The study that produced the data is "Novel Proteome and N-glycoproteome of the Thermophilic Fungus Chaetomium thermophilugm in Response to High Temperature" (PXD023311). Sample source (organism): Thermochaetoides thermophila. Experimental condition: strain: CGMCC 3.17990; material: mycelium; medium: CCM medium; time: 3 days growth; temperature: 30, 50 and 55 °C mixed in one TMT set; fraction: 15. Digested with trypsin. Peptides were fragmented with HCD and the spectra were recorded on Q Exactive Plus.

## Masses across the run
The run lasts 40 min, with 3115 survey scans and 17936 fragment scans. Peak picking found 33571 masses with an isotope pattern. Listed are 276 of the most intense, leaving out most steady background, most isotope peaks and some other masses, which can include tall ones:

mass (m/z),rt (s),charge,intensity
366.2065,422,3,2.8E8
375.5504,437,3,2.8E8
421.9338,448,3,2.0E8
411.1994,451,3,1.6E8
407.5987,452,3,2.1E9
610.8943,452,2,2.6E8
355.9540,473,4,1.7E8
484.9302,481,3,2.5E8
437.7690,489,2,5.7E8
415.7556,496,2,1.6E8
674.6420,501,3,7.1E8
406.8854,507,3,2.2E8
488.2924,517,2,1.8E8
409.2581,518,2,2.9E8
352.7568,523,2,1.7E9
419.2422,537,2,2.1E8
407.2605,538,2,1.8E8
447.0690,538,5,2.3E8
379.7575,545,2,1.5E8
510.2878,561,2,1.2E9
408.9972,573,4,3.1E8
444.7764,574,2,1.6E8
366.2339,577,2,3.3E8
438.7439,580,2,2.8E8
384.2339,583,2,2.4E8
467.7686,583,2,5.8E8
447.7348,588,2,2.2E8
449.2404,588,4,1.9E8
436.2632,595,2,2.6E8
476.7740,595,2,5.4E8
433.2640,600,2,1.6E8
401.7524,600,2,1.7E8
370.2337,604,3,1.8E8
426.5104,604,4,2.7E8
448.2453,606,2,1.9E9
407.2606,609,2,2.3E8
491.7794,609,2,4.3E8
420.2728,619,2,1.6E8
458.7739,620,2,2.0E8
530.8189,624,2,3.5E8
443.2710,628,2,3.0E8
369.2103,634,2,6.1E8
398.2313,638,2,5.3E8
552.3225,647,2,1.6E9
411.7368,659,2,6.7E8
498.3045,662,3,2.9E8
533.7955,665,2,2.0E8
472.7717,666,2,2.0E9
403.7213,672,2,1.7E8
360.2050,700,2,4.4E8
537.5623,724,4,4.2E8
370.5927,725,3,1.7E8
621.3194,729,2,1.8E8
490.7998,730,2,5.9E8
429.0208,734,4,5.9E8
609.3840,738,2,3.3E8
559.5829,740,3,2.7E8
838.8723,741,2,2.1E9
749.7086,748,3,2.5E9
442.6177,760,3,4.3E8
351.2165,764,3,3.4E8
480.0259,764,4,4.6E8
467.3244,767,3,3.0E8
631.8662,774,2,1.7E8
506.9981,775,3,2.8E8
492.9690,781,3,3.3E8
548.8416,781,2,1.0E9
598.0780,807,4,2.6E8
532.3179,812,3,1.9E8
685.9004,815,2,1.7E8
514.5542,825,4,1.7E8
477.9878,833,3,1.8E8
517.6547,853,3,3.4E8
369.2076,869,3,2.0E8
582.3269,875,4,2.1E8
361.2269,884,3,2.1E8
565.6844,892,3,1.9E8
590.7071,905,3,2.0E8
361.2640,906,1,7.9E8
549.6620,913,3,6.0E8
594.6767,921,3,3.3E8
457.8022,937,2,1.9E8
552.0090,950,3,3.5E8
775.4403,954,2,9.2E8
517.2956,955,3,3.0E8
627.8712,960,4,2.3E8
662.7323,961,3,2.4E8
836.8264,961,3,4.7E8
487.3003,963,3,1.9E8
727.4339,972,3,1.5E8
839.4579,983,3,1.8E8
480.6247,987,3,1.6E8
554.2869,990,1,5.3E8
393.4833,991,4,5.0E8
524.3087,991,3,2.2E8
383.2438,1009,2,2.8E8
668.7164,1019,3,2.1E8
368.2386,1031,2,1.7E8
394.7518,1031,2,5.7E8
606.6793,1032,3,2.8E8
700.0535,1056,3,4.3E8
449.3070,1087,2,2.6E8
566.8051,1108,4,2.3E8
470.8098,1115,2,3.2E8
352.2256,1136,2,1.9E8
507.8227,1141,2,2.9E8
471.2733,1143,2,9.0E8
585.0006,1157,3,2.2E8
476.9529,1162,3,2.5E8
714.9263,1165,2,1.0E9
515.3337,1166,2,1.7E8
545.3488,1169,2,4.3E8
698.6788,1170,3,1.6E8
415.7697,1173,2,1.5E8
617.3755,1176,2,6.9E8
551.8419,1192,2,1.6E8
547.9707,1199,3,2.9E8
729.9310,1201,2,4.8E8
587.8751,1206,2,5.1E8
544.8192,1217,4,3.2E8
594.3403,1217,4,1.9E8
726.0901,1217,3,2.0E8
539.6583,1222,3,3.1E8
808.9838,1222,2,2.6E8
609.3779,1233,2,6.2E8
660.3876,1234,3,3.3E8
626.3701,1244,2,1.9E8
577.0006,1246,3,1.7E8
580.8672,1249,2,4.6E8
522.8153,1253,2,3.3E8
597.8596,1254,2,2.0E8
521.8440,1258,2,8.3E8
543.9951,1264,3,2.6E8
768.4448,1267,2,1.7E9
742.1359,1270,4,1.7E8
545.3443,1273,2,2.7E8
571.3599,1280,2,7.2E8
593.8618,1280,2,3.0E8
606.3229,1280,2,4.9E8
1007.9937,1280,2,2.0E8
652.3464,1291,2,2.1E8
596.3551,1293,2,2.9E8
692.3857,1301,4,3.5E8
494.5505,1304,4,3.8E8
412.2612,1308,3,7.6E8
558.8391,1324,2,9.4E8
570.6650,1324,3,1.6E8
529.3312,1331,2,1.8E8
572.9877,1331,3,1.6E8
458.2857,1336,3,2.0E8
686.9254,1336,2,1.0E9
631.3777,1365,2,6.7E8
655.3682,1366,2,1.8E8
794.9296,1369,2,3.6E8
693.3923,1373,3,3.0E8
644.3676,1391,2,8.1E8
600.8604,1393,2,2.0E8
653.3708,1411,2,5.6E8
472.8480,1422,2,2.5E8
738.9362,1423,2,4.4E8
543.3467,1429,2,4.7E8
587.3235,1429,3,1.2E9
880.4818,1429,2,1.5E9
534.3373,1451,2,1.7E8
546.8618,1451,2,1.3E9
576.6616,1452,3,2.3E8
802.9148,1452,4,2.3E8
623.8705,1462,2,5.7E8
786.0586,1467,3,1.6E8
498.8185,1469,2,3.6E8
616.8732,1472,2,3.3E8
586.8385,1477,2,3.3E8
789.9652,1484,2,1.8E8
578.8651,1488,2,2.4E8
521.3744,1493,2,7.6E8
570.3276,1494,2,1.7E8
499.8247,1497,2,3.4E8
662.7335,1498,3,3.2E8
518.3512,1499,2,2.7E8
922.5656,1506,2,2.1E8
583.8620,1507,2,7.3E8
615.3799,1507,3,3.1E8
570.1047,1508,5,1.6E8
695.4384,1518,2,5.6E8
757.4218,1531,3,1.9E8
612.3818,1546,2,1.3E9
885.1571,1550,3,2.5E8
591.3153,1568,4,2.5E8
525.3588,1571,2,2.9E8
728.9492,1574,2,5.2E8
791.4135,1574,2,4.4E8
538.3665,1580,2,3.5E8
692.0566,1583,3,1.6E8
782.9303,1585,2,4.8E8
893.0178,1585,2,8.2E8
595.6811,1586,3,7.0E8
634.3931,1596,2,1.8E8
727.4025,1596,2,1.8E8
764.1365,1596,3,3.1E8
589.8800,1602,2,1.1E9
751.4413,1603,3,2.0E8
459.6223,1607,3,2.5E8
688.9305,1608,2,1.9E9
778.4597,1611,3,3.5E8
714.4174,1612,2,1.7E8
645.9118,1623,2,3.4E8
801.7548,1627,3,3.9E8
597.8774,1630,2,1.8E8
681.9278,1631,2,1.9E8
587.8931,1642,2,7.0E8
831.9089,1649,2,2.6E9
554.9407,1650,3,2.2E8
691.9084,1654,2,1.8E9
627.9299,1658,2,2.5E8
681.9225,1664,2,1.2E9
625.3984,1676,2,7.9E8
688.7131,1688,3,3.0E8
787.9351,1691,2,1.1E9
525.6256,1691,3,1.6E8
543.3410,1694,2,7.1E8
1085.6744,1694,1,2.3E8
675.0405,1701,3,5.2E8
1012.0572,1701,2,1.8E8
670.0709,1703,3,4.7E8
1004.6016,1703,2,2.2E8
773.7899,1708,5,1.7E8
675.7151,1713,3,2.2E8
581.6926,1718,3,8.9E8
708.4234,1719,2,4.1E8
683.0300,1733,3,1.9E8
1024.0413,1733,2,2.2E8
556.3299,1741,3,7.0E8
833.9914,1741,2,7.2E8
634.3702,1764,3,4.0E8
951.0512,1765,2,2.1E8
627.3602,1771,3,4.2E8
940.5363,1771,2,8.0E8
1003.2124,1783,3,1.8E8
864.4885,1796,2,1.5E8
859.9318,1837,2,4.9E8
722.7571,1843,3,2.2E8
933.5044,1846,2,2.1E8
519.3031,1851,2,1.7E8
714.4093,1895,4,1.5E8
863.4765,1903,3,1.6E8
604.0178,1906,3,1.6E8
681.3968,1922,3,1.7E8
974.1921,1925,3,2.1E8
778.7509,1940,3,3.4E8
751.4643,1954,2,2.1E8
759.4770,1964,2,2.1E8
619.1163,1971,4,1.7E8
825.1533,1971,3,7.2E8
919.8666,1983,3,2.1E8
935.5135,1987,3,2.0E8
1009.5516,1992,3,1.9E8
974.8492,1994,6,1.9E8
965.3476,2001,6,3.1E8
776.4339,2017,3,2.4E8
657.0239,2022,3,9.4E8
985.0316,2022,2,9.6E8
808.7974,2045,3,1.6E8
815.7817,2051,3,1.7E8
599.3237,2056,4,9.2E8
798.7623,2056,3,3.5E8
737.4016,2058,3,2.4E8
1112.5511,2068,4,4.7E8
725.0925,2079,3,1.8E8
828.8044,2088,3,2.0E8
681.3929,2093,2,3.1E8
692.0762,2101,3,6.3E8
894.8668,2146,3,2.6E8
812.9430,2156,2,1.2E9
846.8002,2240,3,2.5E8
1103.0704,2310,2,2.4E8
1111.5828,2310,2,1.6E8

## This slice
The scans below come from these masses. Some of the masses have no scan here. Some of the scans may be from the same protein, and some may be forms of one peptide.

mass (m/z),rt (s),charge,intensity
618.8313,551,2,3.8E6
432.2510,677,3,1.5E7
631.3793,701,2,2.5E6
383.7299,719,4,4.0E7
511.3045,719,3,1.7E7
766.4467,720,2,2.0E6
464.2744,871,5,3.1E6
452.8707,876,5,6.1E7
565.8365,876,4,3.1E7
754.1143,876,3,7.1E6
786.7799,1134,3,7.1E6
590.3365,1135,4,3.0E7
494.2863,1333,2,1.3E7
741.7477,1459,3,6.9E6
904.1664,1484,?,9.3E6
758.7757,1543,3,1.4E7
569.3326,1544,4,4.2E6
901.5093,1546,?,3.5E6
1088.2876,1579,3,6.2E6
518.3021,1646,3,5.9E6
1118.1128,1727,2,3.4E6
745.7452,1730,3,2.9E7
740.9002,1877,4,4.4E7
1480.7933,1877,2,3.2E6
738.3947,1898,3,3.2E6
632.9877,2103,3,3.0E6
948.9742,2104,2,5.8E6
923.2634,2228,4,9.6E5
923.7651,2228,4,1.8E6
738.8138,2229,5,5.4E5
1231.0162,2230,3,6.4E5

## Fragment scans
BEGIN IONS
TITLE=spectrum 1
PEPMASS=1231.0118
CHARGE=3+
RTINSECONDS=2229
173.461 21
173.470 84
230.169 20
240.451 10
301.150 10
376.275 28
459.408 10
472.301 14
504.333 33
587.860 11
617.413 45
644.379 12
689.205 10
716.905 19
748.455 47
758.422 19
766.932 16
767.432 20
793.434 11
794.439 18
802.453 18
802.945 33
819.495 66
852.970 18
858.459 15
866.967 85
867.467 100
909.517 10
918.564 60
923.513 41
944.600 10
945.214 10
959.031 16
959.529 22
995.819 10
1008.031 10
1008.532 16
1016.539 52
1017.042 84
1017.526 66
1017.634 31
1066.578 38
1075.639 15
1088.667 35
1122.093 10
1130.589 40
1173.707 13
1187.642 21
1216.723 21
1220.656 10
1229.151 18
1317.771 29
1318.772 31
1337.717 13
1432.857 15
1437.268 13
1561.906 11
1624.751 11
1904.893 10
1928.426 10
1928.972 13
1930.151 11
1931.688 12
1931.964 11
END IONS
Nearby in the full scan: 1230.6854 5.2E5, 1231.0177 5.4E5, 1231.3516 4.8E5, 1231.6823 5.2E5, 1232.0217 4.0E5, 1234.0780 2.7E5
Peak identities: 301.150 is internal VNS; 376.275 is y1+; 504.333 is y2+; 587.860 is b6++; 617.413 is y3+; 716.905 is b9++; 748.455 is y4+; 758.422 is b10-H2O++; 767.432 is b10++; 794.439 is b11-NH3++; 802.945 is b11++; 819.495 is y5+; 858.459 is b12-H2O++; 867.467 is b12++; 918.564 is y6+; 944.600 is b4+; 959.529 is b14++; 1008.031 is b15-H2O++; 1008.532 is b15-NH3++; 1017.042 is b15++; 1017.634 is y7+; 1066.578 is b16++; 1075.639 is b5+; 1088.667 is y8+; 1122.093 is b17-H2O++; 1187.642 is b18++; 1216.723 is y9+; 1229.151 is b19-H2O++; 1317.771 is y10+; 1318.772 is y10+ isotope; 1337.717 is b21++
Candidate: [+229.1629]-K[+229.1629]IN[+0.9840]EMVNSGTAEIADVEITQAVVAMLQK[+229.1629] (50%); or [+229.1629]-K[+229.1629]INEMVN[+0.9840]SGTAEIADVEITQAVVAMLQK[+229.1629] (30%)
The fragments leave the site open.
Protein: Uncharacterized protein (CTHT_0000880, G0RYX1, Chaetomium thermophilum)

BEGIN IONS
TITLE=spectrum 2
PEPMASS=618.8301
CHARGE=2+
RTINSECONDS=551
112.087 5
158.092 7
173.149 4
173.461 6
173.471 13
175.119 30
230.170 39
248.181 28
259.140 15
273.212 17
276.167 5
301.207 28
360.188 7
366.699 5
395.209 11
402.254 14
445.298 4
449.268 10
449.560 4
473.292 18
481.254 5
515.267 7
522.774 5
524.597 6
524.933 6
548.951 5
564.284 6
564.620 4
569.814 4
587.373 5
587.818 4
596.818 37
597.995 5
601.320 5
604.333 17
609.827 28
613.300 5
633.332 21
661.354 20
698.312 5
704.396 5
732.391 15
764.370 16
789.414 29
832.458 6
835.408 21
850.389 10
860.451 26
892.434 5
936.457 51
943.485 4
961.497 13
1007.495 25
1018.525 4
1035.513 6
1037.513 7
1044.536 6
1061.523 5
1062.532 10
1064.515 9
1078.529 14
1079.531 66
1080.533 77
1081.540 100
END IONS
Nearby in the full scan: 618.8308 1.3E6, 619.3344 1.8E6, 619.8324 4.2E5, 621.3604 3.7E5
Peak identities: 112.087 is immonium R-NH3; 158.092 is y1-NH3+; 175.119 is y1+; 230.170 is tag ion; 259.140 is y2-NH3+; 273.212 is a1+; 276.167 is y2+; 301.207 is b1+; 360.188 is y3-NH3+; 402.254 is b2+; 445.298 is a3+; 473.292 is b3+; 604.333 is b4+; 609.827 is p-H2O++; 633.332 is y7+; 661.354 is b5+; 704.396 is a6+; 732.391 is b6+; 764.370 is y8+; 789.414 is b7+; 832.458 is a8+; 835.408 is y9+; 860.451 is b8+; 936.457 is y10+; 943.485 is b9-H2O+; 961.497 is b9+; 1044.536 is b10-H2O+
Candidate: [+229.1629]-ATAMGAGATTR (99%)
Protein: Nucleoporin NUP85 (NUP85, G0SDQ4, Chaetomium thermophilum)

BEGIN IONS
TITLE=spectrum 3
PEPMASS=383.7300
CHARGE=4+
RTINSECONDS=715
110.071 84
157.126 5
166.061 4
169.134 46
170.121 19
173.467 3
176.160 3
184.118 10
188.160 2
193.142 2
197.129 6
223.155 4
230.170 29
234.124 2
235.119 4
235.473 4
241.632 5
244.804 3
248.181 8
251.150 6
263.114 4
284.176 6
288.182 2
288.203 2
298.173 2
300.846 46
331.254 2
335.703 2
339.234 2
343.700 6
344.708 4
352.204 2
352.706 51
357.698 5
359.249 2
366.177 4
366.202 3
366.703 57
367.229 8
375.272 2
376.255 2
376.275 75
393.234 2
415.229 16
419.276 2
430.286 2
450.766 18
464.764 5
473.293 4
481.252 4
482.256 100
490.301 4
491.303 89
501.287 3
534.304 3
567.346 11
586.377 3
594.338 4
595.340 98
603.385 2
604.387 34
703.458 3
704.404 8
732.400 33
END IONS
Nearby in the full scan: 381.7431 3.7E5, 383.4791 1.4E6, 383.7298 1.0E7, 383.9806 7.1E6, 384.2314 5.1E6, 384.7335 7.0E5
Peak identities: 110.071 is immonium H; 169.134 is internal PV-CO; 184.118 is b1++; 197.129 is internal PV; 223.155 is internal IH-CO; 230.170 is tag ion; 235.119 is internal HP; 241.632 is b2++; 244.804 is b4+++; 251.150 is internal IH; 298.173 is b3++; 339.234 is a1+; 357.698 is b4-H2O++; 359.249 is y1-NH3+; 366.177 is internal DIH; 366.703 is b4++; 367.229 is b1+; 376.275 is y1+; 415.229 is b5++; 464.764 is b6++; 473.293 is y2-H2O+; 482.256 is b2+; 491.303 is y2+; 567.346 is a3+; 586.377 is y3-H2O+; 595.340 is b3+; 604.387 is y3+; 703.458 is y4+; 704.404 is a4+; 732.400 is b4+
Candidate: [+229.1629]-HDIHPVIDK[+229.1629] (99%)
Protein: Alcohol dehydrogenase-like protein (CTHT_0049370, G0SB93, Chaetomium thermophilum)

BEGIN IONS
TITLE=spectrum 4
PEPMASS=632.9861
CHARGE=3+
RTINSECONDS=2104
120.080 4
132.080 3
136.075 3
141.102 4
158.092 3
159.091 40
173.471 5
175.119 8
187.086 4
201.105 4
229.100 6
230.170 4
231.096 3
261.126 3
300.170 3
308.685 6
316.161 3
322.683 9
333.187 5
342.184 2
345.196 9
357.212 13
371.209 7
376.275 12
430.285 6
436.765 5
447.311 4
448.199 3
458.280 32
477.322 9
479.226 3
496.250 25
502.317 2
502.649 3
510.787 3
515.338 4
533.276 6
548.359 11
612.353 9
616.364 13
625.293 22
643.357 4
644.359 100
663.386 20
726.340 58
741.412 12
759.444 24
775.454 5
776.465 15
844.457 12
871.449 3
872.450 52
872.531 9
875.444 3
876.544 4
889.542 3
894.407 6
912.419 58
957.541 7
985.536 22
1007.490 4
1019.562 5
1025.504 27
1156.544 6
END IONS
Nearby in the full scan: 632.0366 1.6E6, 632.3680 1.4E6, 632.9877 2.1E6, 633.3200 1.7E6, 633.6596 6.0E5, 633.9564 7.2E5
Peak identities: 136.075 is immonium Y; 158.092 is y1-NH3+; 159.091 is immonium W; 175.119 is y1+; 201.105 is internal PM-CO; 229.100 is internal PM; 230.170 is tag ion; 231.096 is internal TE; 300.170 is internal LW; 316.161 is y3-NH3+; 333.187 is y3+; 342.184 is internal PML; 345.196 is b1+; 430.285 is a2+; 448.199 is y7-NH3++; 458.280 is b2+; 479.226 is y4-NH3+; 496.250 is y4+; 616.364 is a3+; 625.293 is y5+; 644.359 is b3+; 726.340 is y6+; 741.412 is b4+; 844.457 is a5+; 872.450 is b5+; 894.407 is y7-H2O+; 912.419 is y7+; 957.541 is a6+; 985.536 is b6+; 1007.490 is y8-H2O+; 1025.504 is y8+; 1156.544 is y9+
Candidate: [+229.1629]-DLWPMLWTEYSAR (99%)
Protein: Uncharacterized protein (CTHT_0000880, G0RYX1, Chaetomium thermophilum)
Further peaks fit a co-eluting peptide: [+229.1629]-TSDLILM[+15.9949]VLDATK[+229.1629]/3 at m/z 632.03, with 376.275 is y1+; 477.322 is y2+; 533.276 is b3+; 548.359 is y3+; 663.386 is y4+; 759.444 is b5+; 776.465 is y5+; 872.531 is b6+; 1019.562 is b7+

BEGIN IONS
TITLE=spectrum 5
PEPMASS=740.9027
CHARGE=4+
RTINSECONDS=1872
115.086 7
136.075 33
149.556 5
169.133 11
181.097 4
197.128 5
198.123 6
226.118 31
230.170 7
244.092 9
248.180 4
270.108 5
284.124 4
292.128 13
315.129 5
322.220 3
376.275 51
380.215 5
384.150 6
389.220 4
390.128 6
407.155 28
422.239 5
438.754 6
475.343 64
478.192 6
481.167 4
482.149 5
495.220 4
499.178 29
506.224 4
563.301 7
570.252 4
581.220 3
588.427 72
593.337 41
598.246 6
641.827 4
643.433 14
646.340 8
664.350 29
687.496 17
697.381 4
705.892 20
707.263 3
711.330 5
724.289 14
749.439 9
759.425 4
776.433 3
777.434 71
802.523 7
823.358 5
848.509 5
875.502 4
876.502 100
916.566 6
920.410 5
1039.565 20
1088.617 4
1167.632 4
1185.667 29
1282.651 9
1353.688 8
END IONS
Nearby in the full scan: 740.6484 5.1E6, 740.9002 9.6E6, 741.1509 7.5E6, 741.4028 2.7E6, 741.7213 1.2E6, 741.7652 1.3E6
Peak identities: 136.075 is immonium Y; 169.133 is internal PV-CO; 197.128 is internal PV; 198.123 is internal PQ-CO; 226.118 is internal PQ; 230.170 is tag ion; 244.092 is internal QD; 270.108 is internal PGD; 284.124 is internal DAP; 292.128 is internal YQ; 315.129 is internal QDA; 376.275 is y1+; 384.150 is internal PGDN; 407.155 is internal YQD; 422.239 is internal PVPQ; 475.343 is y2+; 478.192 is internal YQDA; 495.220 is internal PQPGD; 499.178 is internal PGDND; 506.224 is internal VYQD; 563.301 is b3+; 588.427 is y3+; 593.337 is y9++; 598.246 is internal PGDNDV; 646.340 is b4-H2O+; 664.350 is b4+; 687.496 is y4+; 697.381 is y11-NH3++; 705.892 is y11++; 749.439 is a5+; 759.425 is b5-H2O+; 777.434 is b5+; 802.523 is y5+; 848.509 is a6+; 876.502 is b6+; 916.566 is y6+; 1039.565 is b7+; 1088.617 is y8+; 1167.632 is b8+; 1185.667 is y9+; 1282.651 is b9+; 1353.688 is b10+
Candidate: [+229.1629]-GFETLVYQDAPVPQPGDNDVLVK[+229.1629] isolated at M+1 (99%)
Protein: Alcohol dehydrogenase-like protein (CTHT_0049370, G0SB93, Chaetomium thermophilum)

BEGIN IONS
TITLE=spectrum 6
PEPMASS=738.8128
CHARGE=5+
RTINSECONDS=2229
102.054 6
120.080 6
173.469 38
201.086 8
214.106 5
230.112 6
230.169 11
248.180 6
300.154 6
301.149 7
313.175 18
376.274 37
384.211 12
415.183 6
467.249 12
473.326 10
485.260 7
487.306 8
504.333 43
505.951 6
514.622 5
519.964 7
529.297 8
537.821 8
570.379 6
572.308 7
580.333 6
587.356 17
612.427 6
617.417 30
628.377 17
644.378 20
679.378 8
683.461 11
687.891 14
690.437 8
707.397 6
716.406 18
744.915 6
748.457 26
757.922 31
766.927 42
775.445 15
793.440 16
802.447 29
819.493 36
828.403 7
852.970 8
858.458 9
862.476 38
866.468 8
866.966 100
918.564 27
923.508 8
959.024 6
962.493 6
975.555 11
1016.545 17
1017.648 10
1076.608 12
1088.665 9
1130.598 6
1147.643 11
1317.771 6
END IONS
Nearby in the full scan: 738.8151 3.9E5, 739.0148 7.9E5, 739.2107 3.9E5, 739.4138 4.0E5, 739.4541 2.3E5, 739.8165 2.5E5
Peak identities: 102.054 is immonium E; 201.086 is internal AE; 230.112 is internal TQ; 230.169 is tag ion; 300.154 is internal IAD; 301.149 is internal VNS; 376.274 is y1+; 415.183 is internal ADVE; 487.306 is y2-NH3+; 504.333 is y2+; 537.821 is b5++; 587.356 is b6++; 617.417 is y3+; 644.378 is b7++; 679.378 is b8-NH3++; 687.891 is b8++; 707.397 is b9-H2O++; 716.406 is b9++; 748.457 is y4+; 757.922 is b10-H2O++; 766.927 is b10++; 793.440 is b11-H2O++; 802.447 is b11++; 819.493 is y5+; 858.458 is b12-NH3++; 866.966 is b12++; 918.564 is y6+; 923.508 is b13++; 959.024 is b14++; 1016.545 is b15++; 1088.665 is y8+; 1130.598 is b17++; 1317.771 is y10+
Candidate: [+229.1629]-K[+229.1629]INEMVNSGTAEIADVEITQAVVAMLQK[+229.1629] (99%)
Protein: Uncharacterized protein (CTHT_0000880, G0RYX1, Chaetomium thermophilum)

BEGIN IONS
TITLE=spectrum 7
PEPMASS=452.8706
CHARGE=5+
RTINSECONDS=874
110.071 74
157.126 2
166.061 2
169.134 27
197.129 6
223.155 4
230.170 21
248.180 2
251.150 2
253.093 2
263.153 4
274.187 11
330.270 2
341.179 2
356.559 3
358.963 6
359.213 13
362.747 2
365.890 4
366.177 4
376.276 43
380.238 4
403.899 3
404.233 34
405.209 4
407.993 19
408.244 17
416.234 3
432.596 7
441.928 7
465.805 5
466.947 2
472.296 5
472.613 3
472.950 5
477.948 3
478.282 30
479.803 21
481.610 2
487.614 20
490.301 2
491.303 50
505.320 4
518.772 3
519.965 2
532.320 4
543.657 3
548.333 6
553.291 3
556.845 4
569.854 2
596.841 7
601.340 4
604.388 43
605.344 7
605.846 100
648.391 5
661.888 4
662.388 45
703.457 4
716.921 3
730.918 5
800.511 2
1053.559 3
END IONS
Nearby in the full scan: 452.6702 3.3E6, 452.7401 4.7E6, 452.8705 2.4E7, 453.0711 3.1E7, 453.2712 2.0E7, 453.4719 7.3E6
Compared with scan 3, the neutral mass is about 728.43 Da heavier. The peaks in common include scan 3's y1+, y2+, y3+ and y4+. Shifted by that mass, divided by the ion's charge: that scan's b1++ to 548.333 (b5++ here), b2++ to 605.846 (b6++ here), b3++ to 662.388 (b7++ here), b4++ to 730.918 (b8++ here), b4+++ to 487.614 (b8+++ here).
Peak identities: 110.071 is immonium H; 169.134 is internal PV-CO; 197.129 is internal PV; 223.155 is internal IH-CO; 230.170 is tag ion; 251.150 is internal IH; 253.093 is internal HD; 359.213 is b1+; 365.890 is b5+++; 366.177 is internal HDI; 376.276 is y1+; 404.233 is b6+++; 441.928 is b7+++; 472.296 is b2+; 479.803 is b4++; 487.614 is b8+++; 491.303 is y2+; 519.965 is b9+++; 548.333 is b5++; 596.841 is b6-H2O++; 601.340 is b3+; 604.388 is y3+; 605.846 is b6++; 662.388 is b7++; 703.457 is y4+; 730.918 is b8++; 800.511 is y5+
Candidate: [+229.1629]-EIEK[+229.1629]HDIHPVIDK[+229.1629] (99%)
Protein: Alcohol dehydrogenase-like protein (CTHT_0049370, G0SB93, Chaetomium thermophilum)

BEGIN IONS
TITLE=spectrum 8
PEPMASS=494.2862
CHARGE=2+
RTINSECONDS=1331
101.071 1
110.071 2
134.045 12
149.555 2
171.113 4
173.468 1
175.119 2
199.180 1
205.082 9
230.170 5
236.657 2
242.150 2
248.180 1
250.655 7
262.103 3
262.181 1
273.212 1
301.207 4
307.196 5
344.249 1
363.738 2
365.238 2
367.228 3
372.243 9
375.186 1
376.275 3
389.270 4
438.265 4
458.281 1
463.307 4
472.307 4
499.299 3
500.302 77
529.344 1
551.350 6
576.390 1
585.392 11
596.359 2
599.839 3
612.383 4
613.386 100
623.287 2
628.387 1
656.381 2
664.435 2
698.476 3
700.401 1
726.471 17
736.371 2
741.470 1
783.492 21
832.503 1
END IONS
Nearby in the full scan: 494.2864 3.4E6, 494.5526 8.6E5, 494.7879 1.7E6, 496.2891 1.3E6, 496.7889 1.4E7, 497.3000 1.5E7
Peak identities: 101.071 is immonium Q; 134.045 is y1+; 171.113 is internal LG; 205.082 is y2+; 230.170 is tag ion; 242.150 is internal QL; 262.103 is y3+; 273.212 is a1+; 301.207 is b1+; 344.249 is a2+; 372.243 is b2+; 375.186 is y4+; 472.307 is a3+; 500.302 is b3+; 585.392 is a4+; 596.359 is b4-NH3+; 613.386 is b4+; 698.476 is a5+; 726.471 is b5+; 783.492 is b6+
Candidate: [+229.1629]-AAQLLGAD (99%)
Protein: Glutathione S-transferase-like protein (CTHT_0020140, G0S391, Chaetomium thermophilum)

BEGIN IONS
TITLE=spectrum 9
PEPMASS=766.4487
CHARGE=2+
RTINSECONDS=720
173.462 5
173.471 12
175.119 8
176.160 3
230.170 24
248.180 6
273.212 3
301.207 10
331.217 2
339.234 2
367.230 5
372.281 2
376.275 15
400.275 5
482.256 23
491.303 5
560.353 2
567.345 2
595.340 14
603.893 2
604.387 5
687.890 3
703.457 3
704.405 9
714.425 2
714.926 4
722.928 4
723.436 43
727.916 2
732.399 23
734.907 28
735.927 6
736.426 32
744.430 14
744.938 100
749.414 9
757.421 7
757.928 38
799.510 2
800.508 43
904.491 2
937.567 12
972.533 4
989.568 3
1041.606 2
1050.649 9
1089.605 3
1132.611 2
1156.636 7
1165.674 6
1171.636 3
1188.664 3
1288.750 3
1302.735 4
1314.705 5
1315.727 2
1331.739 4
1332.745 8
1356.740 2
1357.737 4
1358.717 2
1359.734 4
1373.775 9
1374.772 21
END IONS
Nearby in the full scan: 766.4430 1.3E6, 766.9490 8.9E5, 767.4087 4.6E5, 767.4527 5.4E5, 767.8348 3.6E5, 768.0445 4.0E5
Same neutral mass as scan 3, at another charge and at about the same time. The peaks in common include that scan's b1+, b2+, b3+, b4+, y1+, y2+, y3+ and y4+.
Peak identities: 230.170 is tag ion; 339.234 is a1+; 367.230 is b1+; 376.275 is y1+; 482.256 is b2+; 491.303 is y2+; 567.345 is a3+; 595.340 is b3+; 604.387 is y3+; 703.457 is y4+; 704.405 is a4+; 732.399 is b4+; 800.508 is y5+; 937.567 is y6+; 1041.606 is b7+; 1050.649 is y7+; 1156.636 is b8+; 1165.674 is y8+
Candidate: [+229.1629]-HDIHPVIDK[+229.1629] (99%)
Protein: Alcohol dehydrogenase-like protein (CTHT_0049370, G0SB93, Chaetomium thermophilum)

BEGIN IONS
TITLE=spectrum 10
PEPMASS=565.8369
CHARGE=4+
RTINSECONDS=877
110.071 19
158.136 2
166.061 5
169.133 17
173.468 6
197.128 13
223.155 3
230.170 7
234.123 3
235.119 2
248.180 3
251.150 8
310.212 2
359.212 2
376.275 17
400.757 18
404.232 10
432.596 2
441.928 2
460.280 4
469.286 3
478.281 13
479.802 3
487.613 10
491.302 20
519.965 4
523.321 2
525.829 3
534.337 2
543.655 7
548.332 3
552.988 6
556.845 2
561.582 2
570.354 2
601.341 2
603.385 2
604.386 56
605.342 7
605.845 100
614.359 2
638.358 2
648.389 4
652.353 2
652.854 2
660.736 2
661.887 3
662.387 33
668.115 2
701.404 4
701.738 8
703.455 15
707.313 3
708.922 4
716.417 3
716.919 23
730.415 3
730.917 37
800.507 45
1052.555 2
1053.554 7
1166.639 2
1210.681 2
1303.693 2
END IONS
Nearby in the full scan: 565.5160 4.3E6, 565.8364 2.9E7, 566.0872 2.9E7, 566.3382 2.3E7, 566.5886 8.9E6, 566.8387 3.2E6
Same neutral mass as scan 7, at another charge and at about the same time. The peaks in common include scan 7's b8++, b8+++, b9+++, y1+, y2+, y3+, y4+ and y5+.
Peak identities: 110.071 is immonium H; 169.133 is internal PV-CO; 197.128 is internal PV; 223.155 is internal IH-CO; 230.170 is tag ion; 235.119 is internal HP; 251.150 is internal IH; 310.212 is internal PVI; 359.212 is b1+; 376.275 is y1+; 400.757 is y5++; 404.232 is b6+++; 441.928 is b7+++; 460.280 is y6-H2O++; 469.286 is y6++; 479.802 is b4++; 487.613 is b8+++; 491.302 is y2+; 519.965 is b9+++; 525.829 is y7++; 548.332 is b5++; 552.988 is b10+++; 561.582 is p-NH3++++; 601.341 is b3+; 604.386 is y3+; 605.845 is b6++; 662.387 is b7++; 703.455 is y4+; 730.917 is b8++; 800.507 is y5+; 1210.681 is b6+
Candidate: [+229.1629]-EIEK[+229.1629]HDIHPVIDK[+229.1629] (99%)
Protein: Alcohol dehydrogenase-like protein (CTHT_0049370, G0SB93, Chaetomium thermophilum)

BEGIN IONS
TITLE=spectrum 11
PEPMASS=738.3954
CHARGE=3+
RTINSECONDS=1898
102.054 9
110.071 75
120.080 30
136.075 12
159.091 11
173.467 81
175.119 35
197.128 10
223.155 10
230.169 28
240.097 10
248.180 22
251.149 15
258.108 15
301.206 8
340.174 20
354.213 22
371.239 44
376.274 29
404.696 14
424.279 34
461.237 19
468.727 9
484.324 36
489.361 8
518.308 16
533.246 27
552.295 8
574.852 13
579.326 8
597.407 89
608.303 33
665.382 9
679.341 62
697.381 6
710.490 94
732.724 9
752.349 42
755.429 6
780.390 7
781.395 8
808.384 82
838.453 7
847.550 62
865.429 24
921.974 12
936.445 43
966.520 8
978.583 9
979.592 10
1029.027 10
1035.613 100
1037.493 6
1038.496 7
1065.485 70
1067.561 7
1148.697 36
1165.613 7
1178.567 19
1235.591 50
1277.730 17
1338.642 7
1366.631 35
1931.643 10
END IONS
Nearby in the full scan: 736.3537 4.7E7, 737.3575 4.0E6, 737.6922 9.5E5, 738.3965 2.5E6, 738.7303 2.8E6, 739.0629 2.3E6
Peak identities: 102.054 is immonium E; 110.071 is immonium H; 120.080 is immonium F; 175.119 is y1+; 197.128 is internal PV; 223.155 is internal HL-CO; 230.169 is tag ion; 240.097 is internal EQ-H2O; 251.149 is internal HL; 258.108 is internal EQ; 301.206 is b1+; 354.213 is y3-NH3+; 371.239 is y3+; 424.279 is y7++; 461.237 is b2+; 484.324 is y4+; 518.308 is y9++; 574.852 is y10++; 597.407 is y5+; 608.303 is b3+; 679.341 is b4+; 710.490 is y6+; 732.724 is p-NH3+++; 752.349 is b11++; 780.390 is a5+; 808.384 is b5+; 847.550 is y7+; 865.429 is b13++; 921.974 is b14++; 936.445 is b6+; 978.583 is y8+; 979.592 is y8+ isotope; 1035.613 is y9+; 1037.493 is a7+; 1038.496 is a7+ isotope; 1065.485 is b7+; 1148.697 is y10+; 1178.567 is b8+; 1235.591 is b9+; 1277.730 is y11+; 1338.642 is a10+; 1366.631 is b10+
Candidate: [+229.1629]-AC[+57.0215]FAEQELGMHLLLPVR (99%)
Protein: Glutathione S-transferase-like protein (CTHT_0020140, G0S391, Chaetomium thermophilum)

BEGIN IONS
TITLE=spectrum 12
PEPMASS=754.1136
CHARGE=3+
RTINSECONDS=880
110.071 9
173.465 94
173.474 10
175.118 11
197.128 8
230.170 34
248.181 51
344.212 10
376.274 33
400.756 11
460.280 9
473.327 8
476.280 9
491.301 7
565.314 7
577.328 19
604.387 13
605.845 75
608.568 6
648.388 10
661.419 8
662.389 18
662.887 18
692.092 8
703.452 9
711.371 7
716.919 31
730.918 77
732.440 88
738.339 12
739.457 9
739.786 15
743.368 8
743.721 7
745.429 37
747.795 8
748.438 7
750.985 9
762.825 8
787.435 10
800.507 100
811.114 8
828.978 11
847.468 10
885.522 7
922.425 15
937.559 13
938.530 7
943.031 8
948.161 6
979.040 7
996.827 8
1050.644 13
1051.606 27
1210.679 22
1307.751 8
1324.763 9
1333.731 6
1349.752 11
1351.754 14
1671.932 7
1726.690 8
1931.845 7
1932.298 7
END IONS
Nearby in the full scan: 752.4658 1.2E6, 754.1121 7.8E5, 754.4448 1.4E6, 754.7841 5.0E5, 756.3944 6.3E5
Same neutral mass as scan 10, at another charge and at about the same time. Recurring here: scan 10's b7++, b8++, y1+, y2+, y3+, y4+, y5+ and y5++.
Peak identities: 110.071 is immonium H; 230.170 is tag ion; 376.274 is y1+; 400.756 is y5++; 460.280 is y6-H2O++; 491.301 is y2+; 604.387 is y3+; 605.845 is b6++; 662.389 is b7++; 662.887 is b7++ isotope; 703.452 is y4+; 730.918 is b8++; 748.438 is p-NH3+++; 800.507 is y5+; 828.978 is b10++; 885.522 is b11++; 937.559 is y6+; 943.031 is b12++; 1050.644 is y7+; 1210.679 is b6+
Candidate: [+229.1629]-EIEK[+229.1629]HDIHPVIDK[+229.1629] (99%)
Protein: Alcohol dehydrogenase-like protein (CTHT_0049370, G0SB93, Chaetomium thermophilum)

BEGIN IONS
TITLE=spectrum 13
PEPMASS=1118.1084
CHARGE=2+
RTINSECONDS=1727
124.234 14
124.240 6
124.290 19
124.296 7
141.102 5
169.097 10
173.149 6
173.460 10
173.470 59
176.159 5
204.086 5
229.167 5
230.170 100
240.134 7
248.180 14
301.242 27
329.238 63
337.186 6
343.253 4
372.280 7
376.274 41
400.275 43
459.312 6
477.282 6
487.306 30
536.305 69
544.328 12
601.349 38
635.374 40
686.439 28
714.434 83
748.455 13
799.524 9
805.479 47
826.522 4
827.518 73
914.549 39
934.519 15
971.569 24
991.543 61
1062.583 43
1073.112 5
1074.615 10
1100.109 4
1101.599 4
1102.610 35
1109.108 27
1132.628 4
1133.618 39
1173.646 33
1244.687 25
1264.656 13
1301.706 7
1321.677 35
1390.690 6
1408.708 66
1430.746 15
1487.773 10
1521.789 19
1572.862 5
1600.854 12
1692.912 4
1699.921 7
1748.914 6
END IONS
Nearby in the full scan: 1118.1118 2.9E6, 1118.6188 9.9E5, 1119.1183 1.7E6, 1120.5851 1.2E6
Peak identities: 230.170 is tag ion; 301.242 is a1+; 329.238 is b1+; 372.280 is a2+; 376.274 is y1+; 400.275 is b2+; 459.312 is a3+; 487.306 is b3+; 536.305 is y2+; 544.328 is b4+; 601.349 is b5+; 635.374 is y3+; 686.439 is a6+; 714.434 is b6+; 748.455 is y4+; 799.524 is a7+; 805.479 is y5+; 827.518 is b7+; 914.549 is b8+; 934.519 is y6+; 971.569 is b9+; 991.543 is y7+; 1062.583 is y8+; 1074.615 is a10+; 1102.610 is b10+; 1109.108 is p-H2O++; 1133.618 is y9+; 1173.646 is b11+; 1244.687 is b12+; 1264.656 is y10+; 1301.706 is b13+; 1321.677 is y11+; 1390.690 is y12-H2O+; 1408.708 is y12+; 1430.746 is b14+; 1487.773 is b15+; 1521.789 is y13+; 1572.862 is a16+; 1600.854 is b16+; 1699.921 is b17+; 1748.914 is y16+
Candidate: [+229.1629]-VASGGLISGMAAGEGLVC[+57.0215]K[+229.1629] (90%)
Protein: Altered inheritance of mitochondria protein 24, mitochondrial (CTHT_0051310, G0SDC7, Chaetomium thermophilum)

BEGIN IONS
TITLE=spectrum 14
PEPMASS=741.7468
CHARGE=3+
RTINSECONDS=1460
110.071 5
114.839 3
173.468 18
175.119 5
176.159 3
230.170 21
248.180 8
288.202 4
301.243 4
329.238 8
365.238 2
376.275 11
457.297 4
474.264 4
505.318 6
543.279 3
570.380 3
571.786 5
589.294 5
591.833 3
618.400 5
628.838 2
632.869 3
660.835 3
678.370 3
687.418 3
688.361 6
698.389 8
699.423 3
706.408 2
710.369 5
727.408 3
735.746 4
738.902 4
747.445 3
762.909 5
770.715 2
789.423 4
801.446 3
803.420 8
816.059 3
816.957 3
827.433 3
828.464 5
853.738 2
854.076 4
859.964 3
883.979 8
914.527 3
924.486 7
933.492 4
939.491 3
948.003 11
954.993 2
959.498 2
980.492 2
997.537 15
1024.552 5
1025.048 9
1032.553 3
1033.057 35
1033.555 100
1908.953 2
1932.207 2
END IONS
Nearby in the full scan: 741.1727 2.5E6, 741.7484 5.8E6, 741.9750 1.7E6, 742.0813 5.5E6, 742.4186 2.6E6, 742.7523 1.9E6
Peak identities: 230.170 is tag ion; 301.243 is a1+; 329.238 is b1+; 376.275 is y1+; 457.297 is b2+; 505.318 is y2+; 570.380 is b3+; 618.400 is y3+; 632.869 is y6++; 698.389 is y7++; 699.423 is b4+; 735.746 is p-H2O+++; 738.902 is b8++; 747.445 is y4+; 762.909 is y8++; 803.420 is b9++; 827.433 is y9++; 828.464 is b5+; 859.964 is b10++; 883.979 is y10++; 924.486 is b11++; 939.491 is y11-NH3++; 948.003 is y11++; 959.498 is b6+
Candidate: [+229.1629]-VQLEEMC[+57.0215]K[+229.1629]EIEK[+229.1629] (99%)
Protein: Alcohol dehydrogenase-like protein (CTHT_0049370, G0SB93, Chaetomium thermophilum)

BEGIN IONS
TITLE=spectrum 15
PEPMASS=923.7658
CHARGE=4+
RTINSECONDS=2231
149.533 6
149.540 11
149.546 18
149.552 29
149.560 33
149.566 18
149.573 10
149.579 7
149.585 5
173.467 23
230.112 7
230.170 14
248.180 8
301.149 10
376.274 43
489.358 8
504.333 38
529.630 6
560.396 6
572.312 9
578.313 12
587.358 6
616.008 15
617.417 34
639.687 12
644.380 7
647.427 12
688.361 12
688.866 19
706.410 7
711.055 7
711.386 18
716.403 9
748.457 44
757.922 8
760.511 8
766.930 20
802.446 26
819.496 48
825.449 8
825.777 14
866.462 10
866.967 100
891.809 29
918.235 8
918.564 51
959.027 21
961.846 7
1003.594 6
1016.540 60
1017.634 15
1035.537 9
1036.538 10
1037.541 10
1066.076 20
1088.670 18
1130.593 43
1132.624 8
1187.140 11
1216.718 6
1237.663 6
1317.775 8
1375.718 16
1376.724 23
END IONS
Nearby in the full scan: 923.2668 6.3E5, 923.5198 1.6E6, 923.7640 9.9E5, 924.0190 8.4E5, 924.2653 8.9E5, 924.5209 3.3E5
Peak identities: 230.112 is internal TQ; 230.170 is tag ion; 301.149 is internal VNS; 376.274 is y1+; 504.333 is y2+; 587.358 is b6++; 617.417 is y3+; 644.380 is b7++; 716.403 is b9++; 748.457 is y4+; 757.922 is b10-H2O++; 766.930 is b10++; 802.446 is b11++; 819.496 is y5+; 866.967 is b12++; 918.564 is y6+; 959.027 is b14++; 1016.540 is b15++; 1017.634 is y7+; 1066.076 is b16++; 1088.670 is y8+; 1130.593 is b17++; 1187.140 is b18++; 1216.718 is y9+; 1237.663 is b19++; 1317.775 is y10+
Candidate: [+229.1629]-K[+229.1629]INEMVNSGTAEIADVEITQAVVAMLQK[+229.1629] isolated at M+2 (99%)
Protein: Uncharacterized protein (CTHT_0000880, G0RYX1, Chaetomium thermophilum)

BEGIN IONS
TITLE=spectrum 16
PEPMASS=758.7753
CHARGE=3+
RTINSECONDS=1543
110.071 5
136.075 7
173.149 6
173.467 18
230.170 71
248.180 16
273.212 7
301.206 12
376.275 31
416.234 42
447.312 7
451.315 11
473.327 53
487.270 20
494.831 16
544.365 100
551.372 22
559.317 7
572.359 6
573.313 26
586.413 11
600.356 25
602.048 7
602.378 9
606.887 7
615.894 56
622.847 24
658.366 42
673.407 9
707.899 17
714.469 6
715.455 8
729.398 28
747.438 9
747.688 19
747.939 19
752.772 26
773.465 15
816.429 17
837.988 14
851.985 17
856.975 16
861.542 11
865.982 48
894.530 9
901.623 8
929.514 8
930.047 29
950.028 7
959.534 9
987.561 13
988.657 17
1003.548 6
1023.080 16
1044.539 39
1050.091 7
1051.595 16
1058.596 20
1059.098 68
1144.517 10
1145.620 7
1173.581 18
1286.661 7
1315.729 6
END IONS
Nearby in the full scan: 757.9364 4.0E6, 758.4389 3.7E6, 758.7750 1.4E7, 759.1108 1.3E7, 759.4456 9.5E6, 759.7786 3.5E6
Peak identities: 230.170 is tag ion; 273.212 is a1+; 301.206 is b1+; 376.275 is y1+; 416.234 is b2+; 447.312 is y2+; 451.315 is y4++; 487.270 is b3+; 494.831 is y5++; 544.365 is y3+; 551.372 is y6++; 572.359 is a4+; 600.356 is b4+; 606.887 is y7-H2O++; 615.894 is y7++; 673.407 is y8++; 729.398 is b5+; 752.772 is p-H2O+++; 773.465 is y10++; 816.429 is b6+; 837.988 is y11++; 856.975 is b12-H2O++; 865.982 is b12++; 894.530 is y12++; 901.623 is y4+; 929.514 is b7+; 930.047 is y13++; 950.028 is b14++; 987.561 is y14++; 988.657 is y5+; 1044.539 is b8+; 1173.581 is b9+; 1286.661 is b10+
Candidate: [+229.1629]-ADAIESLDELSK[+229.1629]PAK[+229.1629] (99%)
Protein: Phosphatidate cytidylyltransferase (CTHT_0064720, G0SG19, Chaetomium thermophilum)

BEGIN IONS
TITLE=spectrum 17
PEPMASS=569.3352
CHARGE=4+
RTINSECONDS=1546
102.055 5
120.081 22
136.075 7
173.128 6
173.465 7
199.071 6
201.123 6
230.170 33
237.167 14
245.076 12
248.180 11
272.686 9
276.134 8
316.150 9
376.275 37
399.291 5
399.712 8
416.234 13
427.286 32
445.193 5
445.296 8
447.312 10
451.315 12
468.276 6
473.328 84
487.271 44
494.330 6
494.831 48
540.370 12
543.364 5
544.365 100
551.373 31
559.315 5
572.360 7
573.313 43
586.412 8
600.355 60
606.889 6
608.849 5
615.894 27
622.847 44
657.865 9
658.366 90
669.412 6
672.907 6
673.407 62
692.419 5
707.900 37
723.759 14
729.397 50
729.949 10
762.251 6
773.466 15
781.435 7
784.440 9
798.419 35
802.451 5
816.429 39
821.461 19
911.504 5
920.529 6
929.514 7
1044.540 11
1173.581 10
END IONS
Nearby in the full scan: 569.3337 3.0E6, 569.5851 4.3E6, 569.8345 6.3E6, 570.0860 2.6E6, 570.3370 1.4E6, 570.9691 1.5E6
The same neutral mass as scan 16, at another charge and at about the same time. The peaks in common include that scan's y2+, y3+, y4++, y5++, y6++, y7++, y8++ and y10++.
Peak identities: 102.055 is immonium E; 173.128 is internal SL-CO; 201.123 is internal SL; 230.170 is tag ion; 245.076 is internal DE; 272.686 is y3++; 316.150 is internal SLD; 376.275 is y1+; 416.234 is b2+; 427.286 is internal SK[+229.1629]-H2O; 445.193 is internal ESLD; 445.296 is internal SK[+229.1629]; 447.312 is y2+; 451.315 is y4++; 487.271 is b3+; 494.831 is y5++; 544.365 is y3+; 551.373 is y6++; 572.360 is a4+; 600.355 is b4+; 606.889 is y7-H2O++; 615.894 is y7++; 673.407 is y8++; 729.397 is b5+; 729.949 is y9++; 773.466 is y10++; 798.419 is b6-H2O+; 816.429 is b6+; 911.504 is b7-H2O+; 929.514 is b7+; 1044.540 is b8+; 1173.581 is b9+
Candidate: [+229.1629]-ADAIESLDELSK[+229.1629]PAK[+229.1629] (99%)
Protein: Phosphatidate cytidylyltransferase (CTHT_0064720, G0SG19, Chaetomium thermophilum)

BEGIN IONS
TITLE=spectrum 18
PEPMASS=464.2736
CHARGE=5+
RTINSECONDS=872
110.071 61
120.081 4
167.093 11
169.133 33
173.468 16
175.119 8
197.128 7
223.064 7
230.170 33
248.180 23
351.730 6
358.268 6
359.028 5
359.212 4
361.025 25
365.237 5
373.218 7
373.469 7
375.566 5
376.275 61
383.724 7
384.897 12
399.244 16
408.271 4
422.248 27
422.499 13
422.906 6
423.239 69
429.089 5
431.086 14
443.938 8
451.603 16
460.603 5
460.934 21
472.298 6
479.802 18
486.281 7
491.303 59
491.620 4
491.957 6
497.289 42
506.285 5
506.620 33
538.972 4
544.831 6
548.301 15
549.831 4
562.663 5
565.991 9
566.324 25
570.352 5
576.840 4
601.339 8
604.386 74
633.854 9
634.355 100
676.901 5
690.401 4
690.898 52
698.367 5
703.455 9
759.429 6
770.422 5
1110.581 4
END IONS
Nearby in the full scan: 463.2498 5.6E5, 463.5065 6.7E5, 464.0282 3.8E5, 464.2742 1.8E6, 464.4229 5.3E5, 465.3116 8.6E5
Compared with scan 12, this peptide measures about 57.01 Da heavier. Recurring here: that scan's y1+, y2+, y3+ and y4+. Moved by the same mass, divided by the ion's charge: that scan's b6++ to 634.355, b7++ to 690.898, b8++ to 759.429.
Peak identities: 110.071 is immonium H; 169.133 is internal PV-CO; 197.128 is internal PV; 230.170 is tag ion; 358.268 is y1-H2O+; 359.212 is b1+; 376.275 is y1+; 384.897 is b5+++; 423.239 is b6+++; 460.934 is b7+++; 472.298 is b2+; 479.802 is b4++; 491.303 is y2+; 506.620 is b8+++; 538.972 is b9+++; 576.840 is b5++; 601.339 is b3+; 604.386 is y3+; 634.355 is b6++; 690.898 is b7++; 703.455 is y4+; 759.429 is b8++
Candidate: [+229.1629]-EIEK[+229.1629]H[+57.0215]DIHPVIDK[+229.1629] (70%)
Protein: Alcohol dehydrogenase-like protein (CTHT_0049370, G0SB93, Chaetomium thermophilum), if the peptide is right

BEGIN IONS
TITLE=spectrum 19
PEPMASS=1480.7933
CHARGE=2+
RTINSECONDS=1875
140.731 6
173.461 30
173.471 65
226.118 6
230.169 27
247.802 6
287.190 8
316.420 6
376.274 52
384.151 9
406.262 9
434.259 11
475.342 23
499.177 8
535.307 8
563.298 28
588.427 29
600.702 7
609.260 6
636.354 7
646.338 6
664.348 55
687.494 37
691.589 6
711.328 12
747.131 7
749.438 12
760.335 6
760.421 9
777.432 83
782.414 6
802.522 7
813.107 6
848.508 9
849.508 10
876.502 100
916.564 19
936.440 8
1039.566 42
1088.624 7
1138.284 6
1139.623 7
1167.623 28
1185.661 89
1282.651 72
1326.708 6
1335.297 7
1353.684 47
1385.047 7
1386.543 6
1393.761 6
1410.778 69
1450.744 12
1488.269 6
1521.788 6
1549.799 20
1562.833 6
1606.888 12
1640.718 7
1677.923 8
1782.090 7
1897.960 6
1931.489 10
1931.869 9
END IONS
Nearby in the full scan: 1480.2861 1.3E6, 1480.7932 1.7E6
Peak identities: 226.118 is internal PQ; 230.169 is tag ion; 287.190 is b1+; 376.274 is y1+; 384.151 is internal PGDN; 406.262 is a2+; 434.259 is b2+; 475.342 is y2+; 499.177 is internal PGDND; 535.307 is a3+; 563.298 is b3+; 588.427 is y3+; 609.260 is internal PQPGDN; 636.354 is a4+; 646.338 is b4-H2O+; 664.348 is b4+; 687.494 is y4+; 749.438 is a5+; 777.432 is b5+; 802.522 is y5+; 848.508 is a6+; 849.508 is a6+ isotope; 876.502 is b6+; 916.564 is y6+; 1039.566 is b7+; 1088.624 is y8+; 1139.623 is y19-H2O++; 1167.623 is b8+; 1185.661 is y9+; 1282.651 is b9+; 1353.684 is b10+; 1393.761 is y11-NH3+; 1410.778 is y11+; 1450.744 is b11+; 1549.799 is b12+; 1606.888 is y13+; 1677.923 is y14+
Candidate: [+229.1629]-GFETLVYQDAPVPQPGDNDVLVK[+229.1629] isolated at M+1 (99%)
Protein: Alcohol dehydrogenase-like protein (CTHT_0049370, G0SB93, Chaetomium thermophilum)

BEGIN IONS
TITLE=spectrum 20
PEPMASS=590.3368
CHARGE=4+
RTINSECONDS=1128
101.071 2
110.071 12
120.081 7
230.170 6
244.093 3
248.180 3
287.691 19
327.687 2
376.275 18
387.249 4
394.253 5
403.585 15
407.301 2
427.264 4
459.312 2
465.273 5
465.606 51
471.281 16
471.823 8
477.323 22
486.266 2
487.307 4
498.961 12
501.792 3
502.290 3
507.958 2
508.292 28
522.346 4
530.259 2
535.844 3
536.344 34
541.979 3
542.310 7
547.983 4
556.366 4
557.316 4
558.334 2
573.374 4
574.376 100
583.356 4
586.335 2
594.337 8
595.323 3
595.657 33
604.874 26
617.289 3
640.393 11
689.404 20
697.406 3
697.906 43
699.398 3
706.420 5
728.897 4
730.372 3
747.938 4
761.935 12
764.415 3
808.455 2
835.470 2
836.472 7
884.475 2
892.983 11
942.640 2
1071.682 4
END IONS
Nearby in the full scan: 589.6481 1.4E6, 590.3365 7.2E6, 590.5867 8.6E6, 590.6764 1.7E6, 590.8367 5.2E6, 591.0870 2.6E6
Peak identities: 101.071 is immonium Q; 110.071 is immonium H; 120.081 is immonium F; 230.170 is tag ion; 244.093 is internal DQ; 287.691 is y3++; 376.275 is y1+; 403.585 is b6+++; 407.301 is b3++; 427.264 is b7+++; 459.312 is y2-H2O+; 465.606 is b8+++; 471.823 is b4++; 477.323 is y2+; 508.292 is b9+++; 536.344 is b5++; 556.366 is y3-H2O+; 557.316 is b10+++; 574.376 is y3+; 595.657 is b11+++; 604.874 is b6++; 640.393 is b7++; 689.404 is y4+; 697.906 is b8++; 761.935 is b9++; 835.470 is b10++; 836.472 is y5+; 884.475 is b11-NH3++; 892.983 is b11++; 942.640 is b4+; 1071.682 is b5+
Candidate: [+229.1629]-K[+229.1629]LLEEHADQFDPTK[+229.1629] (99%)
Protein: NADH-ubiquinone oxidoreductase-like protein (CTHT_0029890, G0S8H4, Chaetomium thermophilum)

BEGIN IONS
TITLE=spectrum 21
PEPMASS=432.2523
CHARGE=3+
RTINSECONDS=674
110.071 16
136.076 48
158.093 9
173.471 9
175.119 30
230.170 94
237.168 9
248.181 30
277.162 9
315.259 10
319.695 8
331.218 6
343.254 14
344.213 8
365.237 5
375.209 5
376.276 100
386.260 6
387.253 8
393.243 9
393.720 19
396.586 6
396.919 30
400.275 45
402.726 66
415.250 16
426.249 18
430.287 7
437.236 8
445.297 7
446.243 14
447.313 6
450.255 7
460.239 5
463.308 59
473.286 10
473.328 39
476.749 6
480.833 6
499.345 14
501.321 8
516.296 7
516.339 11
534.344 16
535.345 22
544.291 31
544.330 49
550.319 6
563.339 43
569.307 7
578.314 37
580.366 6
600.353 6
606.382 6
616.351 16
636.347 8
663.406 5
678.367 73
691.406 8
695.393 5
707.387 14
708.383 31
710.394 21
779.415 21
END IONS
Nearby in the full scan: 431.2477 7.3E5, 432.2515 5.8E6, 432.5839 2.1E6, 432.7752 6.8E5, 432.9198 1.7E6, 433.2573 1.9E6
Peak identities: 136.076 is immonium Y; 230.170 is tag ion; 237.168 is y2++; 365.237 is a1+; 376.276 is y1+; 426.249 is p-H2O+++; 473.328 is y2+; 535.345 is a3+; 563.339 is b3+; 600.353 is y4-NH3+; 678.367 is b4+
Candidate: [+229.1629]-YVADSGPK[+229.1629] (85%)
Protein: Glutathione S-transferase-like protein (CTHT_0020140, G0S391, Chaetomium thermophilum)

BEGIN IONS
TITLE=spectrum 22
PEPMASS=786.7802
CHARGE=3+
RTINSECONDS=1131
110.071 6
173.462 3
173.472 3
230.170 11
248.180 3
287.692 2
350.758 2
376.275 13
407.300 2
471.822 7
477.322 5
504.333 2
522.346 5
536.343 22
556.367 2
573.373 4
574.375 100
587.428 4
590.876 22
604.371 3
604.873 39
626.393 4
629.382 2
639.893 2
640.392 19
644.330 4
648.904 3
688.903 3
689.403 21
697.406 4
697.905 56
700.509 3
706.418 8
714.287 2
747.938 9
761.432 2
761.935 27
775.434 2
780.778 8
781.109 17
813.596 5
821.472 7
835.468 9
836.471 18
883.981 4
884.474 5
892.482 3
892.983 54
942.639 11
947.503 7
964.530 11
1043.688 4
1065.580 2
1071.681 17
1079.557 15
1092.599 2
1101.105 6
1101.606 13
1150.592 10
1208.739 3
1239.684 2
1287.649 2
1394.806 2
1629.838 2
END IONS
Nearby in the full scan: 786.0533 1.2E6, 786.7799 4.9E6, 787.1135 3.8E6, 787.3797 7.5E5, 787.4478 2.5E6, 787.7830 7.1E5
Same neutral mass as scan 20, in a different charge state and at about the same time. The peaks in common include that scan's b10++, b11++, y1+, y2+, y3+, y3++, y4+ and y5+.
Peak identities: 110.071 is immonium H; 230.170 is tag ion; 287.692 is y3++; 350.758 is b2++; 376.275 is y1+; 407.300 is b3++; 471.822 is b4++; 477.322 is y2+; 536.343 is b5++; 556.367 is y3-H2O+; 574.375 is y3+; 587.428 is b1+; 604.873 is b6++; 640.392 is b7++; 644.330 is y9++; 688.903 is b8-H2O++; 689.403 is y4+; 697.905 is b8++; 700.509 is b2+; 761.935 is b9++; 780.778 is p-H2O+++; 781.109 is p-NH3+++; 813.596 is b3+; 835.468 is b10++; 836.471 is y5+; 883.981 is b11-H2O++; 884.474 is b11-NH3++; 892.983 is b11++; 942.639 is b4+; 947.503 is y6-NH3+; 964.530 is y6+; 1043.688 is a5+; 1071.681 is b5+; 1079.557 is y7+; 1150.592 is y8+; 1208.739 is b6+; 1287.649 is y9+; 1394.806 is b8+
Candidate: [+229.1629]-K[+229.1629]LLEEHADQFDPTK[+229.1629] (99%)
Protein: NADH-ubiquinone oxidoreductase-like protein (CTHT_0029890, G0S8H4, Chaetomium thermophilum)

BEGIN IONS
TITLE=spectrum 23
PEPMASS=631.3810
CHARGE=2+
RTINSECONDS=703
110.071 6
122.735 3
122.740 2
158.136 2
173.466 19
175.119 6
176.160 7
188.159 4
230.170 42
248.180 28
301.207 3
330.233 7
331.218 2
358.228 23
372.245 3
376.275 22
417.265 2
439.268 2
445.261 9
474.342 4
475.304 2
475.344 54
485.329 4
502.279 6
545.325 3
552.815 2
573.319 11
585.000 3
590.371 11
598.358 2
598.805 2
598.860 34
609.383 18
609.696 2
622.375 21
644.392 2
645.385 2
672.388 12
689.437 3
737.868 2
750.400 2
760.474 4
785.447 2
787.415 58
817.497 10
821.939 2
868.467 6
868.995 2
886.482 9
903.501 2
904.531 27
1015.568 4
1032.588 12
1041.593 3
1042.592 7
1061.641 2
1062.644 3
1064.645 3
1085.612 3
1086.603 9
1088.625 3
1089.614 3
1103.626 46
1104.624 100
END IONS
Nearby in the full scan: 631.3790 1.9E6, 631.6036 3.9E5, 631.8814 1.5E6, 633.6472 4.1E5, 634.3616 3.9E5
Peak identities: 230.170 is tag ion; 330.233 is a1+; 358.228 is b1+; 376.275 is y1+; 417.265 is a2+; 445.261 is b2+; 475.344 is y2+; 502.279 is b3+; 545.325 is a4+; 573.319 is b4+; 590.371 is y3+; 622.375 is p-H2O++; 644.392 is a5+; 672.388 is b5+; 689.437 is y4+; 760.474 is y5+; 787.415 is b6+; 817.497 is y6+; 868.467 is b7-H2O+; 886.482 is b7+; 904.531 is y7+
Candidate: [+229.1629]-QSGAVDVK[+229.1629] (99%)
Protein: Alcohol dehydrogenase-like protein (CTHT_0049370, G0SB93, Chaetomium thermophilum)

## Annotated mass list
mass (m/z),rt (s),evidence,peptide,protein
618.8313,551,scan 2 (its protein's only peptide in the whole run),[+229.1629]-ATAMGAGATTR,NUP85 (rests on one peptide)
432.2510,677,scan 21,[+229.1629]-YVADSGPK[+229.1629],Glutathione S-transferase-like protein (G0S391)
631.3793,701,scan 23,[+229.1629]-QSGAVDVK[+229.1629],Alcohol dehydrogenase-like protein (G0SB93)
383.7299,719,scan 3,[+229.1629]-HDIHPVIDK[+229.1629],Alcohol dehydrogenase-like protein (G0SB93)
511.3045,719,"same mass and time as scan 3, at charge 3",[+229.1629]-HDIHPVIDK[+229.1629],Alcohol dehydrogenase-like protein (G0SB93)
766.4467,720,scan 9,[+229.1629]-HDIHPVIDK[+229.1629],Alcohol dehydrogenase-like protein (G0SB93)
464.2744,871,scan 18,[+229.1629]-EIEK[+229.1629]H[+57.0215]DIHPVIDK[+229.1629] (uncertain),"Alcohol dehydrogenase-like protein (G0SB93), if the peptide is right"
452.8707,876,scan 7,[+229.1629]-EIEK[+229.1629]HDIHPVIDK[+229.1629],Alcohol dehydrogenase-like protein (G0SB93)
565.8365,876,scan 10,[+229.1629]-EIEK[+229.1629]HDIHPVIDK[+229.1629],Alcohol dehydrogenase-like protein (G0SB93)
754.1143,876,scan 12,[+229.1629]-EIEK[+229.1629]HDIHPVIDK[+229.1629],Alcohol dehydrogenase-like protein (G0SB93)
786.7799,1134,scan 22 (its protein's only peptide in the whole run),[+229.1629]-K[+229.1629]LLEEHADQFDPTK[+229.1629],NADH-ubiquinone oxidoreductase-like protein (G0S8H4) (rests on one peptide)
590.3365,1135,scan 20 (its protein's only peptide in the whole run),[+229.1629]-K[+229.1629]LLEEHADQFDPTK[+229.1629],NADH-ubiquinone oxidoreductase-like protein (G0S8H4) (rests on one peptide)
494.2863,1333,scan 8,[+229.1629]-AAQLLGAD,Glutathione S-transferase-like protein (G0S391)
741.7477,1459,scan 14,[+229.1629]-VQLEEMC[+57.0215]K[+229.1629]EIEK[+229.1629],Alcohol dehydrogenase-like protein (G0SB93)
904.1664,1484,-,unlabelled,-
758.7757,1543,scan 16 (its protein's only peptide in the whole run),[+229.1629]-ADAIESLDELSK[+229.1629]PAK[+229.1629],Phosphatidate cytidylyltransferase (G0SG19) (rests on one peptide)
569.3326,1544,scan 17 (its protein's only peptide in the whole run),[+229.1629]-ADAIESLDELSK[+229.1629]PAK[+229.1629],Phosphatidate cytidylyltransferase (G0SG19) (rests on one peptide)
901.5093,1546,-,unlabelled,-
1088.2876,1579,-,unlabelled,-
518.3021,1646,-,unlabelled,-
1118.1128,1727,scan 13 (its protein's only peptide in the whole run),[+229.1629]-VASGGLISGMAAGEGLVC[+57.0215]K[+229.1629],"Altered inheritance of mitochondria protein 24, mitochondrial (G0SDC7) (rests on one peptide)"
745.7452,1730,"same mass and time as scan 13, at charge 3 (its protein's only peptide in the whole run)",[+229.1629]-VASGGLISGMAAGEGLVC[+57.0215]K[+229.1629],"Altered inheritance of mitochondria protein 24, mitochondrial (G0SDC7) (rests on one peptide)"
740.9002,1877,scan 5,[+229.1629]-GFETLVYQDAPVPQPGDNDVLVK[+229.1629] isolated at M+1,Alcohol dehydrogenase-like protein (G0SB93)
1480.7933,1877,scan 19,[+229.1629]-GFETLVYQDAPVPQPGDNDVLVK[+229.1629] isolated at M+1,Alcohol dehydrogenase-like protein (G0SB93)
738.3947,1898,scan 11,[+229.1629]-AC[+57.0215]FAEQELGMHLLLPVR,Glutathione S-transferase-like protein (G0S391)
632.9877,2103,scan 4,[+229.1629]-DLWPMLWTEYSAR,Uncharacterized protein (G0RYX1)
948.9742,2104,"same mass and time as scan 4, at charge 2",[+229.1629]-DLWPMLWTEYSAR,Uncharacterized protein (G0RYX1)
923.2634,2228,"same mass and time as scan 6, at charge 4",[+229.1629]-K[+229.1629]INEMVNSGTAEIADVEITQAVVAMLQK[+229.1629],Uncharacterized protein (G0RYX1)
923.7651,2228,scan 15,[+229.1629]-K[+229.1629]INEMVNSGTAEIADVEITQAVVAMLQK[+229.1629] isolated at M+2,Uncharacterized protein (G0RYX1)
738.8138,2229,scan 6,[+229.1629]-K[+229.1629]INEMVNSGTAEIADVEITQAVVAMLQK[+229.1629],Uncharacterized protein (G0RYX1)
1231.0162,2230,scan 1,[+229.1629]-K[+229.1629]IN[+0.9840]EMVNSGTAEIADVEITQAVVAMLQK[+229.1629] (site uncertain),Uncharacterized protein (G0RYX1)

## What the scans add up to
- Scans 1, 4, 6 and 15: 2 peptides of Uncharacterized protein (CTHT_0000880, G0RYX1, Chaetomium thermophilum). These scans cover residues 308-320 and 643-670 of its 887 residues.
- Scans 3, 5, 7, 9, 10, 12, 14, 19 and 23: 5 peptides of Alcohol dehydrogenase-like protein (CTHT_0049370, G0SB93, Chaetomium thermophilum). These scans cover residues 18-40, 101-108 and 297-317 of its 346 residues. Scan 18 may belong here too.
- Scans 8, 11 and 21: 3 peptides of Glutathione S-transferase-like protein (CTHT_0020140, G0S391, Chaetomium thermophilum). These scans cover residues 77-92 and 103-119 of its 222 residues.